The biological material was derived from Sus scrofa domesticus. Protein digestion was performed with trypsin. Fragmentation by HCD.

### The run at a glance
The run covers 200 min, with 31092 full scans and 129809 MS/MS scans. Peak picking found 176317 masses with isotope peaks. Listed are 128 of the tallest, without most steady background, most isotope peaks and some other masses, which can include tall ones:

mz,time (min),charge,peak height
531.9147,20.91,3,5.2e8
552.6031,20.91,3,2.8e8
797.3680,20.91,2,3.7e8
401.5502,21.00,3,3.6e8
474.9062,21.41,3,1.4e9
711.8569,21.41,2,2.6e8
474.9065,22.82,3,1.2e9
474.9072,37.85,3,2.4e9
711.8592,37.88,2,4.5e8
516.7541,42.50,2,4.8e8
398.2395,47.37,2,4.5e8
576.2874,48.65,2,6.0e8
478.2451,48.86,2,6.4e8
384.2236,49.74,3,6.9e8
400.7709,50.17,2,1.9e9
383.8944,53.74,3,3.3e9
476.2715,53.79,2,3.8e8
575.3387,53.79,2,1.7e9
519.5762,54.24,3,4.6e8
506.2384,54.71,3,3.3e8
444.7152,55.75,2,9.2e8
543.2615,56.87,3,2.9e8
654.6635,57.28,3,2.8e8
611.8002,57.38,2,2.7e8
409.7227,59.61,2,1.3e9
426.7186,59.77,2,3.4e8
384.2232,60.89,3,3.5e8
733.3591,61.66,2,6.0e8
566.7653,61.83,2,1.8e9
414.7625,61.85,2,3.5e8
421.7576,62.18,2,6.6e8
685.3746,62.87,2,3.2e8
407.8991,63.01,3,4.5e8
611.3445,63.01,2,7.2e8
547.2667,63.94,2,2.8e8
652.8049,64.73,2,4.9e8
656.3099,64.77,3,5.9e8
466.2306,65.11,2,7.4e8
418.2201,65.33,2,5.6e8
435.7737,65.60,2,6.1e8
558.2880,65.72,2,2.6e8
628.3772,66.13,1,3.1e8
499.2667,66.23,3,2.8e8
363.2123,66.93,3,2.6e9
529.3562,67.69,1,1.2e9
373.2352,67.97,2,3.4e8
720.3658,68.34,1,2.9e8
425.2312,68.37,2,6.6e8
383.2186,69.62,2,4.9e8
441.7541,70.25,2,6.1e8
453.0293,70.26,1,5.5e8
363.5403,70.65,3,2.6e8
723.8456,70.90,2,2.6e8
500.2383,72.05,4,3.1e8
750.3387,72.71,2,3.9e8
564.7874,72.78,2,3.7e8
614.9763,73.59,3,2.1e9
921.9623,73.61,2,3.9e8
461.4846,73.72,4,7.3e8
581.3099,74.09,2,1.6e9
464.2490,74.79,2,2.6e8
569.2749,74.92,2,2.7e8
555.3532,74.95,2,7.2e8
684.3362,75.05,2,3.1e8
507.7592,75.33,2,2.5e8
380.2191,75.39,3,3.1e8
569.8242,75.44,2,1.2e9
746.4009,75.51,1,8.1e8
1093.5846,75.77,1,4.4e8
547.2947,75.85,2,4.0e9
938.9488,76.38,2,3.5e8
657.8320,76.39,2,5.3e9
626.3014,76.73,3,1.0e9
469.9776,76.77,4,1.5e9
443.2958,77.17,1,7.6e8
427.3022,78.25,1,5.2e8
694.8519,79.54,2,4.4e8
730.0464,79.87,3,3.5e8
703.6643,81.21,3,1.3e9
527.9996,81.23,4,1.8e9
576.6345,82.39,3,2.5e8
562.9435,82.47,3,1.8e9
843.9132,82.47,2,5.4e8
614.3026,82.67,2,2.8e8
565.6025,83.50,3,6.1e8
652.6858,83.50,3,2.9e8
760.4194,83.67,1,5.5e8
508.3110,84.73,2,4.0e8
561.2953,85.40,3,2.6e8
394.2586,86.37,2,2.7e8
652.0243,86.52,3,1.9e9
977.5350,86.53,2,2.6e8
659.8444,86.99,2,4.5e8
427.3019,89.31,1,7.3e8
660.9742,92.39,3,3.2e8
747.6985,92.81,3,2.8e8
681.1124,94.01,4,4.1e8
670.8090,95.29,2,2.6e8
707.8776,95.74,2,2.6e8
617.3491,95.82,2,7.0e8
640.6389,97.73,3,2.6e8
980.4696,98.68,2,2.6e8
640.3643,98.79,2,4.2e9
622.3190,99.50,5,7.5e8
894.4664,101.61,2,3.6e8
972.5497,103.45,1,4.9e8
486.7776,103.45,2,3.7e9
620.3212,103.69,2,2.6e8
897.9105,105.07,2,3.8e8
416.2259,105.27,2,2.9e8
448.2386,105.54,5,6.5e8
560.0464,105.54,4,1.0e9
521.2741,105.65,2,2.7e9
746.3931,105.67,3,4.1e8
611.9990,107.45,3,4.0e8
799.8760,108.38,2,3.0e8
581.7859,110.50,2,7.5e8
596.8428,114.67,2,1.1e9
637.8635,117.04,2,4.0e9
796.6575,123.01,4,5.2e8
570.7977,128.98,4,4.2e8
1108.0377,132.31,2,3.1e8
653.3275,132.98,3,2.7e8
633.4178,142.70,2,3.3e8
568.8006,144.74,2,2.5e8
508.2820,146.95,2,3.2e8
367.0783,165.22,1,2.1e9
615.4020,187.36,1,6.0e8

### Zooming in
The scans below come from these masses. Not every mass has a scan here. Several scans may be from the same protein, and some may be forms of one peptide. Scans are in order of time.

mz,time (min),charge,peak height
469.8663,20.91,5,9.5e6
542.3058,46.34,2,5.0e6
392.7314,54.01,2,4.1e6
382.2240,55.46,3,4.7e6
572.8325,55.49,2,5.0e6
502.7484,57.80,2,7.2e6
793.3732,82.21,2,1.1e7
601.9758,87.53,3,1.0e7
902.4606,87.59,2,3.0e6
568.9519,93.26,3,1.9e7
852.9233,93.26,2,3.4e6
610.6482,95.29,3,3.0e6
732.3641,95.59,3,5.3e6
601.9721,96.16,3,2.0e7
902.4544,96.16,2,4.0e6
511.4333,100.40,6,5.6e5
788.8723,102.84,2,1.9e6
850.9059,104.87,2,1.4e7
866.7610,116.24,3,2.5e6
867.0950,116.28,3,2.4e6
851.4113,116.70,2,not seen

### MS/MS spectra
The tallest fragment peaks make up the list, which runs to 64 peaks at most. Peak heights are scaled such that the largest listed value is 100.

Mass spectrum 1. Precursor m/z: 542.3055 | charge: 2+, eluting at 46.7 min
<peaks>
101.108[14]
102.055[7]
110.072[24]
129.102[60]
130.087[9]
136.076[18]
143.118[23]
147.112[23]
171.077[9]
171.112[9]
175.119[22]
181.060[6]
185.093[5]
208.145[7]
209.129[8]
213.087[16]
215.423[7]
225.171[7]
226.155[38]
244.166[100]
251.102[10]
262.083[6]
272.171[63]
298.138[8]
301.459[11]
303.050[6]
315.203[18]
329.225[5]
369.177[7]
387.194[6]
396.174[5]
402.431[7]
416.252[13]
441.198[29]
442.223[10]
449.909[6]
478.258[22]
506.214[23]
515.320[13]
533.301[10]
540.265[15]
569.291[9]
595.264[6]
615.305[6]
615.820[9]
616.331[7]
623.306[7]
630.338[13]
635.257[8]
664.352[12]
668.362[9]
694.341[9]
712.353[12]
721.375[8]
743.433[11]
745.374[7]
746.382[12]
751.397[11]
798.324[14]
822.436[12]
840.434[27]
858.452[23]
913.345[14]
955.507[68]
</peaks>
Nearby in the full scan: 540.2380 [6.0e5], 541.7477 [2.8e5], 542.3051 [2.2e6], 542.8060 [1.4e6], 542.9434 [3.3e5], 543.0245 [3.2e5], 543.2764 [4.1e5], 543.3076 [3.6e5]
ID: KPDIDVTAPK (high)
Peak annotations: 101.108 is a1; 129.102 is y1-H2O; 130.087 is y1-NH3; 147.112 is y1; 185.093 is PD-CO internal; 208.145 is b2-H2O; 209.129 is b2-NH3; 213.087 is PD internal; 226.155 is b2; 244.166 is y2; 315.203 is y3; 416.252 is y4; 441.198 is PDID internal; 478.258 is y9(2+); 515.320 is y5; 533.301 is precursor-H2O(2+); 540.265 is PDIDV internal; 569.291 is b5; 630.338 is y6; 668.362 is b6; 743.433 is y7; 751.397 is b7-H2O; 822.436 is b8-H2O; 840.434 is b8; 858.452 is y8; 955.507 is y9
Probable second peptide in the scan: GLDYEGGGC[+57.0215]R (2+), giving 171.112 is b2; 175.119 is y1; 506.214 is y5; 635.257 is y6; 798.324 is y7; 913.345 is y8

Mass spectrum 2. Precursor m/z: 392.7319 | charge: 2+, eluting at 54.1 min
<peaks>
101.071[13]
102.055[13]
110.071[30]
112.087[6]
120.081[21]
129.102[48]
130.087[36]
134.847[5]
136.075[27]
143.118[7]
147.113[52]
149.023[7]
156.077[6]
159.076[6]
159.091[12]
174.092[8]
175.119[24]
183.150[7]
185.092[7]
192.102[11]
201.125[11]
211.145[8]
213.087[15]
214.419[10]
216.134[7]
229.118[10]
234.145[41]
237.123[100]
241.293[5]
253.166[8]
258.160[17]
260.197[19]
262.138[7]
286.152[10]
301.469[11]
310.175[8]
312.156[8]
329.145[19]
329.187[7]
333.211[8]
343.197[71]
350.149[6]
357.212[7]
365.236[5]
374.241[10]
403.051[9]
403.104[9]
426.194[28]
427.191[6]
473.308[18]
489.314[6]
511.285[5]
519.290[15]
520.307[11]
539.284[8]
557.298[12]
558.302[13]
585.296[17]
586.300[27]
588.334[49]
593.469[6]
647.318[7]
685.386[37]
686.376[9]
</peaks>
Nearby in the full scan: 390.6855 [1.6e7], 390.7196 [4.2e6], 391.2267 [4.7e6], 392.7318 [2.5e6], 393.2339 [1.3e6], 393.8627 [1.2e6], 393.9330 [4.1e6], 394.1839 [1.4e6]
ID: VPDVNIK (high)
Peak annotations: 129.102 is y1-H2O; 130.087 is y1-NH3; 147.113 is y1; 260.197 is y2; 312.156 is b3; 329.145 is DVN internal; 343.197 is y6(2+); 357.212 is y3-NH3; 374.241 is y3; 473.308 is y4; 539.284 is PDVNI internal; 588.334 is y5; 685.386 is y6

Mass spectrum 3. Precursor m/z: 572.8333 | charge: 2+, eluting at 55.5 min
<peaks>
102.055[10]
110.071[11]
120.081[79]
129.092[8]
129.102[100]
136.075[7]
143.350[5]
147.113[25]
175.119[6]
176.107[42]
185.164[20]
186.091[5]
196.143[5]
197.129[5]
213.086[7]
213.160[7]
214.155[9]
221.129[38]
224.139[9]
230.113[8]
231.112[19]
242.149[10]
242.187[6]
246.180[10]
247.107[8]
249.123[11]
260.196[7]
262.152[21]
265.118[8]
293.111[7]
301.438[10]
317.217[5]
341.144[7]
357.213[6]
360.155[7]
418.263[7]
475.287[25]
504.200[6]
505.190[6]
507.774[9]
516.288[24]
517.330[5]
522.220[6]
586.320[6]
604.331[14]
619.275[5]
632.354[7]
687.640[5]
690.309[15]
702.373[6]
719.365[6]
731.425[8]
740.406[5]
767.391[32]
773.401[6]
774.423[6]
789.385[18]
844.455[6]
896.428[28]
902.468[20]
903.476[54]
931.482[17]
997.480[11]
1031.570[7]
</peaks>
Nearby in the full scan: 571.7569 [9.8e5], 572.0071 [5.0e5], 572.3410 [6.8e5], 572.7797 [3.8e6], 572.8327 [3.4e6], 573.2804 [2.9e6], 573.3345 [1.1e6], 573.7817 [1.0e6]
ID: IKGDVDVTGLK (high)
Peak annotations: 129.102 is y1-H2O; 147.113 is y1; 242.187 is b2; 260.196 is y2; 317.217 is y3; 357.213 is y7-H2O(2+); 418.263 is y4; 507.774 is y10-NH3(2+); 516.288 is y10(2+); 517.330 is y5; 632.354 is y6; 731.425 is y7; 903.476 is y9; 1031.570 is y10

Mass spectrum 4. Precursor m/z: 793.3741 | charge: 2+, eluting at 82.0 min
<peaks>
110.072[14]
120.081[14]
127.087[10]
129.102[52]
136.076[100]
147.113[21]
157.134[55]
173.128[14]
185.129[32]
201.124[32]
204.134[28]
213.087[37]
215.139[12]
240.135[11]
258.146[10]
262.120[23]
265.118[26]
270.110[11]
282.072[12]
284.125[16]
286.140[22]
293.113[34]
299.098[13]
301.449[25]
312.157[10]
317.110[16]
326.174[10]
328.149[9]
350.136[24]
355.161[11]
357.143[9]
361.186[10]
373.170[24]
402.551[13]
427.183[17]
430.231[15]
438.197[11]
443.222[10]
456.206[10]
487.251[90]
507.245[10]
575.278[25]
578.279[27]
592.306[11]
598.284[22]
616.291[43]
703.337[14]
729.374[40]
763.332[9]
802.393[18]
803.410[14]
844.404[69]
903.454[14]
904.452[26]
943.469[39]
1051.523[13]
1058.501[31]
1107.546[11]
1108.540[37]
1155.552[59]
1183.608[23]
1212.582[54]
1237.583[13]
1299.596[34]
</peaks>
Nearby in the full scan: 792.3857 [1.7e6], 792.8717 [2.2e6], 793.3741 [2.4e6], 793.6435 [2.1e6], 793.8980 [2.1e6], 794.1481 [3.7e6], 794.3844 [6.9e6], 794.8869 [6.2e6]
ID: GDISGPDVDIEGPEGK isolated at M+1 (high)
Peak annotations: 129.102 is y1-H2O; 147.113 is y1; 173.128 is IS-CO internal; 201.124 is IS internal; 204.134 is y2; 213.087 is PD internal; 258.146 is a3; 270.110 is GPD internal; 284.125 is EGP internal; 286.140 is b3; 312.157 is PDV internal; 355.161 is b4-H2O; 357.143 is SGPD internal; 373.170 is b4; 427.183 is PDVD internal; 430.231 is y4; 487.251 is y5; 578.279 is y11(2+); 598.284 is y6-H2O; 616.291 is y6; 729.374 is y7; 844.404 is y8; 943.469 is y9; 1058.501 is y10; 1155.552 is y11; 1212.582 is y12; 1299.596 is y13

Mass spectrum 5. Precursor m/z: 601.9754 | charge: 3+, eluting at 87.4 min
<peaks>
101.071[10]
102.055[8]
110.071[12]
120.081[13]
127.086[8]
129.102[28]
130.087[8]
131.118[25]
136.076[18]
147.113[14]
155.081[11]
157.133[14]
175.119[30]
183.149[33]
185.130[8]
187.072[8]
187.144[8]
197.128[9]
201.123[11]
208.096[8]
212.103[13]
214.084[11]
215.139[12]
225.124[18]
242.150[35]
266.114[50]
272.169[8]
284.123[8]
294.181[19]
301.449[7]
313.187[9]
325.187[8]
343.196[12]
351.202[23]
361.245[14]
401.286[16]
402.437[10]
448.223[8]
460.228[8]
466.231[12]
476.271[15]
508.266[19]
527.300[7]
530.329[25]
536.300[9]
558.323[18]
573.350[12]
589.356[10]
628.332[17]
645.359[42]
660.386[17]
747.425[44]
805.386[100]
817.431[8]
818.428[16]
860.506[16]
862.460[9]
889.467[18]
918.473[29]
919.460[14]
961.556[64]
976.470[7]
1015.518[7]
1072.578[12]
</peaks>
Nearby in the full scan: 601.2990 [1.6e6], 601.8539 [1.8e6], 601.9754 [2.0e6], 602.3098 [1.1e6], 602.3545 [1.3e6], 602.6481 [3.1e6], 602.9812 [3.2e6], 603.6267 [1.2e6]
ID: VKGDLDVTGPNLEGDFK (fairly high)
Peak annotations: 102.055 is imm. E; 120.081 is imm. F; 129.102 is y1-H2O; 130.087 is y1-NH3; 147.113 is y1; 294.181 is y2; 448.223 is y4-H2O; 460.228 is y8(2+); 466.231 is y4; 628.332 is b6; 805.386 is y7-NH3; 919.460 is y8; 976.470 is y9
Probable second peptide in the scan: EGPLC[+57.0215]DELIR (2+), giving 175.119 is y1; 187.072 is b2; 284.123 is b3; 401.286 is y3; 530.329 is y4; 645.359 is y5; 918.473 is y7; 1015.518 is y8

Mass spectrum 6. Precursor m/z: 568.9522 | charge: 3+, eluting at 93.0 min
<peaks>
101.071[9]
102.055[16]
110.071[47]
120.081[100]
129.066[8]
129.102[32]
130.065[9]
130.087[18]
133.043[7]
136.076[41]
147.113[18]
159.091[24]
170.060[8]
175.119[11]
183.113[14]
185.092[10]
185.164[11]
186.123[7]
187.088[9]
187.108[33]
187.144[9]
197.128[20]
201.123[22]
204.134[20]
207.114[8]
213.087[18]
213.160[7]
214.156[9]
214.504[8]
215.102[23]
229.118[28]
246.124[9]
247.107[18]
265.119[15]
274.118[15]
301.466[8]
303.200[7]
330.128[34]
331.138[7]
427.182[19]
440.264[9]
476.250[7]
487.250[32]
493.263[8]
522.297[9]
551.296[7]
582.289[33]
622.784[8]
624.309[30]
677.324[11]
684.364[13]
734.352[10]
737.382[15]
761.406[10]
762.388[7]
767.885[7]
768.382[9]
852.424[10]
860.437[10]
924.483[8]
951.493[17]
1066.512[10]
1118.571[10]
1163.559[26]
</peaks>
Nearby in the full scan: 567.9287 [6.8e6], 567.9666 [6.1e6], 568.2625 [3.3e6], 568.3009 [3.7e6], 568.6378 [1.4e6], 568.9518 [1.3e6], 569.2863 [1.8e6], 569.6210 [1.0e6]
ID: IDVDVPDVDIHGPEGK (high)
Peak annotations: 102.055 is imm. E; 110.071 is imm. H; 129.102 is y1-H2O; 130.087 is y1-NH3; 147.113 is y1; 186.123 is y2-H2O; 187.108 is y2-NH3; 201.123 is a2; 204.134 is y2; 229.118 is b2; 330.128 is DVD internal; 427.182 is DVPD internal; 476.250 is y9(2+); 487.250 is y5; 582.289 is y11(2+); 624.309 is y6; 677.324 is PDVDIH internal; 737.382 is y7; 852.424 is y8; 951.493 is y9; 1066.512 is y10; 1163.559 is y11

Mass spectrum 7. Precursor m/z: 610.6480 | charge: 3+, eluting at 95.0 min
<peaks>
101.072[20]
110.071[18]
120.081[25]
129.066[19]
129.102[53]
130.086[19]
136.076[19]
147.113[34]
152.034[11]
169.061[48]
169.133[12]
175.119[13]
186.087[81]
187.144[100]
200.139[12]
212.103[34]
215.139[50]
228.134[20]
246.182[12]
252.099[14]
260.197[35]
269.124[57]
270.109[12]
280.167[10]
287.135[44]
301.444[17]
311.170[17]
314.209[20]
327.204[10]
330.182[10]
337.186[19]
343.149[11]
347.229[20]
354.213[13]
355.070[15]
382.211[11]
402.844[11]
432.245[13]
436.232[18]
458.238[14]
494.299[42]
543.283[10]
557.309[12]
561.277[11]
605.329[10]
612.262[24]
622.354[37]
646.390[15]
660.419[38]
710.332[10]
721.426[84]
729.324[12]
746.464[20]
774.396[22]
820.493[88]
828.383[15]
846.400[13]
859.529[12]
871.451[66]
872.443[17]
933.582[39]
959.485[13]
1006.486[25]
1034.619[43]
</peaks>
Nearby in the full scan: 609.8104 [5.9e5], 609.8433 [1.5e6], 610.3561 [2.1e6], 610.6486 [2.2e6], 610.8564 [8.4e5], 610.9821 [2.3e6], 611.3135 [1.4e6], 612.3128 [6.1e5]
ID: MKGEVDVSLPNVEGDLK (fairly high)
Peak annotations: 129.102 is y1-H2O; 130.086 is y1-NH3; 147.113 is y1; 260.197 is y2; 432.245 is y4; 436.232 is y8(2+); 774.396 is y7; 846.400 is b8; 871.451 is y8; 959.485 is b9

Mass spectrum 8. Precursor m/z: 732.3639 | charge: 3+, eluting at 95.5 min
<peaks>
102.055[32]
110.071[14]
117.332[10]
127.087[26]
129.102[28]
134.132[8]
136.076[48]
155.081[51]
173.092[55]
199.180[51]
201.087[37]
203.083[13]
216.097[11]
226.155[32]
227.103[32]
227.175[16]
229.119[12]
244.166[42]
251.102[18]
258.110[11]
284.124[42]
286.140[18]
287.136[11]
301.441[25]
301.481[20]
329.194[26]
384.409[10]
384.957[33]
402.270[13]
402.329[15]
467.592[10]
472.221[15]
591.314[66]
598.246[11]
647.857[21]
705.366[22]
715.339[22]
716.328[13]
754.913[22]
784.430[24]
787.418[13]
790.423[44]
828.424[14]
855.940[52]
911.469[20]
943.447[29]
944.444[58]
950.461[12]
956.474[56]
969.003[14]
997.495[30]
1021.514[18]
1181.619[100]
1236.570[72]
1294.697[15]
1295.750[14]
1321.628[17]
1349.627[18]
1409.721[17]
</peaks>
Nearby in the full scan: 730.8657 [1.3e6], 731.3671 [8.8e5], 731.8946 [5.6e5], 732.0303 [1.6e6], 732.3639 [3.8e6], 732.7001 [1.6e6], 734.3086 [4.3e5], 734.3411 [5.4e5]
ID: AEGPEMAVDLPKGDVNIEGPR isolated at M+1 (high)
Peak annotations: 102.055 is imm. E; 173.092 is a2; 201.087 is b2; 258.110 is b3; 284.124 is EGP internal; 286.140 is AVD internal; 329.194 is y3; 591.314 is y11(2+); 647.857 is y12(2+); 705.366 is y13(2+); 754.913 is y14(2+); 784.430 is y7; 790.423 is y15(2+); 855.940 is y16(2+); 911.469 is y17-H2O(2+); 956.474 is y9; 969.003 is y18(2+); 997.495 is y19(2+); 1181.619 is y11; 1294.697 is y12; 1409.721 is y13

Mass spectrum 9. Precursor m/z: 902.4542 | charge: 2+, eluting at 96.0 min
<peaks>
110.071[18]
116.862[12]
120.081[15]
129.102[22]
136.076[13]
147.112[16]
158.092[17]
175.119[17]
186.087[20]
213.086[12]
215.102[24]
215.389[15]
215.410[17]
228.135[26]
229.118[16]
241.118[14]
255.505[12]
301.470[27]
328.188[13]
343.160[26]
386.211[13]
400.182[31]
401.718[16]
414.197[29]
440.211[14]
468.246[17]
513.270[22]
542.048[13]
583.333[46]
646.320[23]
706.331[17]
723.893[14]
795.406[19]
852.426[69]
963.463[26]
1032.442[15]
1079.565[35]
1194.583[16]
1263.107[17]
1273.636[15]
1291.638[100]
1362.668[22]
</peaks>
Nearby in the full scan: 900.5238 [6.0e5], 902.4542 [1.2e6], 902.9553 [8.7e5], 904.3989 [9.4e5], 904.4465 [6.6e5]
ID: VDINAPDVQGPDWHLK (high)
Peak annotations: 110.071 is imm. H; 129.102 is y1-H2O; 147.112 is y1; 158.092 is NA-CO internal; 186.087 is NA internal; 213.086 is PD internal; 215.102 is b2; 228.135 is IN internal; 229.118 is DI internal; 328.188 is b3; 343.160 is DIN internal; 400.182 is DVQG internal; 414.197 is DINA internal; 440.211 is PDVQ internal; 513.270 is b5; 583.333 is y4; 646.320 is y11(2+); 795.406 is y6; 852.426 is y7; 963.463 is y8-NH3; 1079.565 is y9; 1194.583 is y10; 1273.636 is y11-H2O; 1291.638 is y11; 1362.668 is y12

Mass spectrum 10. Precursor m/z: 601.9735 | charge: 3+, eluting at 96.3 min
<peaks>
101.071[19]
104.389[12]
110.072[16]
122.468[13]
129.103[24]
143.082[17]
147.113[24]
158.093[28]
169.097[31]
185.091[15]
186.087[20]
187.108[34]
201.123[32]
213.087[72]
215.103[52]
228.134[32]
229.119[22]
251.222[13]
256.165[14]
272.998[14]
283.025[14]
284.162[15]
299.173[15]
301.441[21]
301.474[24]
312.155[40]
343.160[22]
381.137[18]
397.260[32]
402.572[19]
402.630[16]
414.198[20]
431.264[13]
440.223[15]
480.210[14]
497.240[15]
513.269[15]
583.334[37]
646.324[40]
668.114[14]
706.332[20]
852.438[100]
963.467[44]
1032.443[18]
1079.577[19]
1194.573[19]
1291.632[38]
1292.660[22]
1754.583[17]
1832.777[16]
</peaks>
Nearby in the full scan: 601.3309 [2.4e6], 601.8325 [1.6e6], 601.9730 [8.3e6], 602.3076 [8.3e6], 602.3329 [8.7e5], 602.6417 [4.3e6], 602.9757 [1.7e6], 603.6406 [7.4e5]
The same neutral mass as scan 9, at another charge and at about the same time. The peaks in common include that scan's b5, y1, y4, y7, y9, y10, y11 and y11(2+).
ID: VDINAPDVQGPDWHLK (high)
Peak annotations: 101.071 is imm. Q; 110.072 is imm. H; 129.103 is y1-H2O; 147.113 is y1; 187.108 is a2; 215.103 is b2; 299.173 is INA internal; 312.155 is PDV internal; 343.160 is DIN internal; 397.260 is y3; 414.198 is DINA internal; 497.240 is PDVQG internal; 513.269 is b5; 583.334 is y4; 646.324 is y11(2+); 852.438 is y7; 963.467 is y8-NH3; 1079.577 is y9; 1194.573 is y10; 1291.632 is y11

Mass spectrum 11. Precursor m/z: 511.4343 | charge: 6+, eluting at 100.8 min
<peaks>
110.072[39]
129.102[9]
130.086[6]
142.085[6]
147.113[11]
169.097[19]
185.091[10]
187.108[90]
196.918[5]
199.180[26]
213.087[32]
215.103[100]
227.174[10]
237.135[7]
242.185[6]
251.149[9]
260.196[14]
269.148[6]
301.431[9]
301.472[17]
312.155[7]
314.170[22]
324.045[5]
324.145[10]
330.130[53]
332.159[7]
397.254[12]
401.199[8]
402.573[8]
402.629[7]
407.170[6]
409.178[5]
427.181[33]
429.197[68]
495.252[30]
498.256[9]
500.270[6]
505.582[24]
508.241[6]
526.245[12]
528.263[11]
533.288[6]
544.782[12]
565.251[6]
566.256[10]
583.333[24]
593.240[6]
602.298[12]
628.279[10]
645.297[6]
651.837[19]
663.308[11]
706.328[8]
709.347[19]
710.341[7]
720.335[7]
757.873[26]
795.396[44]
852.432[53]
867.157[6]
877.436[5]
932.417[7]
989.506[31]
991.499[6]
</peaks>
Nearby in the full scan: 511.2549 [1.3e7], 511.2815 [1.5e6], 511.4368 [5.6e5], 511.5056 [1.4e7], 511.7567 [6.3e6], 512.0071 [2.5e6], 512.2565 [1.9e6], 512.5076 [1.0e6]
ID: GPEIDIKGPKVDIDAPDVDVHGPDWHLK isolated at M+1 (fairly high)
Peak annotations: 110.072 is imm. H; 129.102 is y1-H2O; 130.086 is y1-NH3; 147.113 is y1; 242.185 is y2-H2O; 260.196 is y2; 312.155 is PDV internal; 314.170 is VDV internal; 330.130 is DVD internal; 397.254 is y3; 427.181 is PDVD internal; 429.197 is DVDV internal; 495.252 is y8(2+); 505.582 is y13(3+); 544.782 is y9(2+); 583.333 is y4; 602.298 is y10(2+); 651.837 is y11(2+); 663.308 is PDVDVH internal; 709.347 is y12(2+); 757.873 is y13(2+); 852.432 is y7; 989.506 is y8

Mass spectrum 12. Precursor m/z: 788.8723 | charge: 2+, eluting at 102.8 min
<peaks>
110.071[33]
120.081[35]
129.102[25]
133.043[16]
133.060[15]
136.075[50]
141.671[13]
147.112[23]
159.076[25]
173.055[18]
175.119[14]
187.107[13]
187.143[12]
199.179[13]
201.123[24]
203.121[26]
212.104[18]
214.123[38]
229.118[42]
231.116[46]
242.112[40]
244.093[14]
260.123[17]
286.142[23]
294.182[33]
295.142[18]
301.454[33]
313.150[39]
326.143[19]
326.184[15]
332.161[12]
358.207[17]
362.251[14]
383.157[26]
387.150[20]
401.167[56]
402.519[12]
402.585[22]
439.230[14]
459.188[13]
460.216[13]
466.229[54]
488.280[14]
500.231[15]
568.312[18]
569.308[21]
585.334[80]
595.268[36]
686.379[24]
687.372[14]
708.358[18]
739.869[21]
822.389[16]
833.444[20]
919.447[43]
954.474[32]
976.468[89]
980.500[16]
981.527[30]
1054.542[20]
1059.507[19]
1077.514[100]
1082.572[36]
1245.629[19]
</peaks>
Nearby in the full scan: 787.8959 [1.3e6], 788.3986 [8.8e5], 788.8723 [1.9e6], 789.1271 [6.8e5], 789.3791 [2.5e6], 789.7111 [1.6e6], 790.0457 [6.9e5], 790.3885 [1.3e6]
Compared with scan 5, the neutral mass is about 227.17 Da lighter. The peaks in common include that scan's y1, y2, y4, y8 and y9. Shifted by that mass: scan 5's b6 to 401.167 (b4 here).
ID: GDLDVTGPNLEGDFK (fairly high)
Peak annotations: 120.081 is imm. F; 129.102 is y1-H2O; 147.112 is y1; 173.055 is b2; 286.142 is b3; 294.182 is y2; 383.157 is b4-H2O; 401.167 is b4; 466.229 is y4; 500.231 is b5; 595.268 is y5; 708.358 is y6; 822.389 is y7; 919.447 is y8; 976.468 is y9; 1059.507 is y10-H2O; 1077.514 is y10
Probable second peptide in the scan: TGTAYTFFTPNNIK (2+), giving 159.076 is b2; 260.123 is b3; 488.280 is y4; 585.334 is y5; 686.379 is y6; 833.444 is y7

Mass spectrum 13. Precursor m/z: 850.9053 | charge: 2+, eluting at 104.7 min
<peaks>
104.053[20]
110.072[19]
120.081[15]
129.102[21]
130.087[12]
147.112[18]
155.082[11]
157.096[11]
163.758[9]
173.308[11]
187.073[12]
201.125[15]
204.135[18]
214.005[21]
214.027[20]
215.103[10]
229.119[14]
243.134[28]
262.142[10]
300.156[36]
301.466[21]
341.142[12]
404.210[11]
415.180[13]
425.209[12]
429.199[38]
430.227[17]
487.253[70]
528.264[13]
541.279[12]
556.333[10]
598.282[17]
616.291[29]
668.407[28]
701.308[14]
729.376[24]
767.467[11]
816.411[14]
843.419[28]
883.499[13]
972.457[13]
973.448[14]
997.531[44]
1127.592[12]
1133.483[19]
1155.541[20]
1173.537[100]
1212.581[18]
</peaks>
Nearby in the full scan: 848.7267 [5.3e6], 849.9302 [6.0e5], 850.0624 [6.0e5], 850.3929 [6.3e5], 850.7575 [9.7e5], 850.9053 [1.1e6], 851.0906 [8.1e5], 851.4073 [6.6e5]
ID: ADIEVPEMSIEGPEGK (high)
Peak annotations: 104.053 is imm. M; 129.102 is y1-H2O; 130.087 is y1-NH3; 147.112 is y1; 155.082 is GP internal; 187.073 is b2; 201.125 is SI internal; 204.135 is y2; 229.119 is DI internal; 243.134 is IE internal; 300.156 is b3; 341.142 is GPEG internal; 429.199 is b4; 430.227 is y4; 487.253 is y5; 528.264 is b5; 598.282 is y6-H2O; 616.291 is y6; 729.376 is y7; 816.411 is y8; 1155.541 is y11-H2O; 1173.537 is y11

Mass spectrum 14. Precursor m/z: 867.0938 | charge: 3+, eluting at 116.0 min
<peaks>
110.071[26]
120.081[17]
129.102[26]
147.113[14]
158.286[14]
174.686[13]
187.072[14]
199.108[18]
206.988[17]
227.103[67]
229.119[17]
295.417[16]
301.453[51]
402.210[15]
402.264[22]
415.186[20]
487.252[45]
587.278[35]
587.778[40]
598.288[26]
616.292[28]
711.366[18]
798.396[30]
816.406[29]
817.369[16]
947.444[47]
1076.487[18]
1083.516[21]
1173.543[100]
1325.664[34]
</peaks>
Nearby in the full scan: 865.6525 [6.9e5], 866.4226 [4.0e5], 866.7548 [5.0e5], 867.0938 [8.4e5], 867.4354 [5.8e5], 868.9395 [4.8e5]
ID: ADIDISGPKADIEVPEMSIEGPEGK isolated at M+2 (fairly high)
Peak annotations: 129.102 is y1-H2O; 147.113 is y1; 187.072 is b2; 199.108 is PE-CO internal; 227.103 is PE internal; 229.119 is DI internal; 415.186 is b4; 487.252 is y5; 587.278 is y11(2+); 587.778 is y11(2+) 13C; 598.288 is y6-H2O; 616.292 is y6; 711.366 is y7-H2O; 798.396 is y8-H2O; 816.406 is y8; 947.444 is y9; 1076.487 is y10; 1083.516 is b11; 1173.543 is y11; 1325.664 is b13

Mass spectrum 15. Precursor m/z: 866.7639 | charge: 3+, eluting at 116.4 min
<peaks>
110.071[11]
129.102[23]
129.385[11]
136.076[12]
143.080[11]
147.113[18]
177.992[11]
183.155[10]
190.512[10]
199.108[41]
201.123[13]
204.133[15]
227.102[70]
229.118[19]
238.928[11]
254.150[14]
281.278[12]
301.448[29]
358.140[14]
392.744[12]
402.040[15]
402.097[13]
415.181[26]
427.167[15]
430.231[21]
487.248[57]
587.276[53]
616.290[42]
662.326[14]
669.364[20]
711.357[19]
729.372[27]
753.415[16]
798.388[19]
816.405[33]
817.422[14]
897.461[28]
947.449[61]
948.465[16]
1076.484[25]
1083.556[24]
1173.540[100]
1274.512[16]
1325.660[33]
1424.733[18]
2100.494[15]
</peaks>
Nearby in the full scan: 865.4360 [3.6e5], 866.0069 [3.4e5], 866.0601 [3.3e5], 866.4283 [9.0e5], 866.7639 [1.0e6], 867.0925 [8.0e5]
ID: ADIDISGPKADIEVPEMSIEGPEGK isolated at M+1 (high)
Peak annotations: 129.102 is y1-H2O; 147.113 is y1; 199.108 is PE-CO internal; 201.123 is IS internal; 204.133 is y2; 227.102 is PE internal; 229.118 is DI internal; 358.140 is PEM internal; 415.181 is b4; 430.231 is y4; 487.248 is y5; 587.276 is y11(2+); 616.290 is y6; 711.357 is y7-H2O; 729.372 is y7; 798.388 is y8-H2O; 816.405 is y8; 897.461 is b9; 947.449 is y9; 1076.484 is y10; 1173.540 is y11; 1325.660 is b13; 1424.733 is b14

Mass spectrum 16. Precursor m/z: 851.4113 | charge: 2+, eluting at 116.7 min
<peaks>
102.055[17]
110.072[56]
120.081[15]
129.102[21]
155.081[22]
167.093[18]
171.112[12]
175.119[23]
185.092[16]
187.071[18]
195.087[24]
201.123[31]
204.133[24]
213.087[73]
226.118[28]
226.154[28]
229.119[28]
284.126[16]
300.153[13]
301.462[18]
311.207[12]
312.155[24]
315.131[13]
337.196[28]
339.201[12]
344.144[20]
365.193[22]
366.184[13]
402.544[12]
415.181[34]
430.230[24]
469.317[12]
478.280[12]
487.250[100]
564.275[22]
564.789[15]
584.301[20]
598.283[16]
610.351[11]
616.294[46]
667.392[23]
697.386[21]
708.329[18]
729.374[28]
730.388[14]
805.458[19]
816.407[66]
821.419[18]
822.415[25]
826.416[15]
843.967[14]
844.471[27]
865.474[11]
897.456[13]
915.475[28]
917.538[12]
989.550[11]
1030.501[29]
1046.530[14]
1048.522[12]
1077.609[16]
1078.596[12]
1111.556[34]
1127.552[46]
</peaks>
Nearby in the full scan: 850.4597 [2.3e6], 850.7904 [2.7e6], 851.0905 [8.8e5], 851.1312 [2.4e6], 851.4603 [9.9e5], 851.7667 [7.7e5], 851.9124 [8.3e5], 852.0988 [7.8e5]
ID: ADIEVPEMSIEGPEGK isolated at M+1 (high)
Peak annotations: 102.055 is imm. E; 129.102 is y1-H2O; 187.071 is b2; 204.133 is y2; 284.126 is EGP internal; 300.153 is b3; 430.230 is y4; 487.250 is y5; 598.283 is y6-H2O; 616.294 is y6; 729.374 is y7; 816.407 is y8

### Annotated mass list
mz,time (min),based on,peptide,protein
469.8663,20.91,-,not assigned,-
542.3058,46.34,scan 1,KPDIDVTAPK,PDZ domain-containing protein (A0A8D1PL61)
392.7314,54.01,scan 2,VPDVNIK,PDZ domain-containing protein (A0A8D1PL61)
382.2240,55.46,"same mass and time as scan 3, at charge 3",IKGDVDVTGLK,PDZ domain-containing protein (A0A8D1PL61)
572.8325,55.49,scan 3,IKGDVDVTGLK,PDZ domain-containing protein (A0A8D1PL61)
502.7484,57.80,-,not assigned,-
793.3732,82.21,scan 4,GDISGPDVDIEGPEGK isolated at M+1,PDZ domain-containing protein (A0A8D1PL61)
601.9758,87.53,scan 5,VKGDLDVTGPNLEGDFK,PDZ domain-containing protein (A0A8D1PL61)
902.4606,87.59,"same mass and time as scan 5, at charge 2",VKGDLDVTGPNLEGDFK,PDZ domain-containing protein (A0A8D1PL61)
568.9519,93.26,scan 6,IDVDVPDVDIHGPEGK,PDZ domain-containing protein (A0A8D1PL61)
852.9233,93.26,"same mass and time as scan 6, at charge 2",IDVDVPDVDIHGPEGK,PDZ domain-containing protein (A0A8D1PL61)
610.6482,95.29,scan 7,MKGEVDVSLPNVEGDLK,PDZ domain-containing protein (A0A8D1PL61)
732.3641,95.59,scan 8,AEGPEMAVDLPKGDVNIEGPR isolated at M+1,PDZ domain-containing protein (A0A8D1PL61)
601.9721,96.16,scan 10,VDINAPDVQGPDWHLK,PDZ domain-containing protein (A0A8D1PL61)
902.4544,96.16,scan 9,VDINAPDVQGPDWHLK,PDZ domain-containing protein (A0A8D1PL61)
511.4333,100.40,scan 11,GPEIDIKGPKVDIDAPDVDVHGPDWHLK isolated at M+1,PDZ domain-containing protein (A0A8D1PL61)
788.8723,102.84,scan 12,GDLDVTGPNLEGDFK,PDZ domain-containing protein (A0A8D1PL61)
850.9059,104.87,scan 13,ADIEVPEMSIEGPEGK,PDZ domain-containing protein (A0A8D1PL61)
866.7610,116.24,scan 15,ADIDISGPKADIEVPEMSIEGPEGK isolated at M+1,PDZ domain-containing protein (A0A8D1PL61)
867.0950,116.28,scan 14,ADIDISGPKADIEVPEMSIEGPEGK isolated at M+2,PDZ domain-containing protein (A0A8D1PL61)
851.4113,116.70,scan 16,ADIEVPEMSIEGPEGK isolated at M+1,PDZ domain-containing protein (A0A8D1PL61)

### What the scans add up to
- Scans 1, 2, 3, 4, 5, 6, 7, 8, 9, 10, 11, 12, 13, 14, 15 and 16: 13 peptides of PDZ domain-containing protein (A0A8D1PL61). These scans cover residues 2413-2428, 2477-2483, 2487-2502, 2530-2554, 2835-2845, 3219-3235, 3246-3261, 3361-3370, 3415-3431, 3475-3495 and 3560-3587 of its 5620 residues.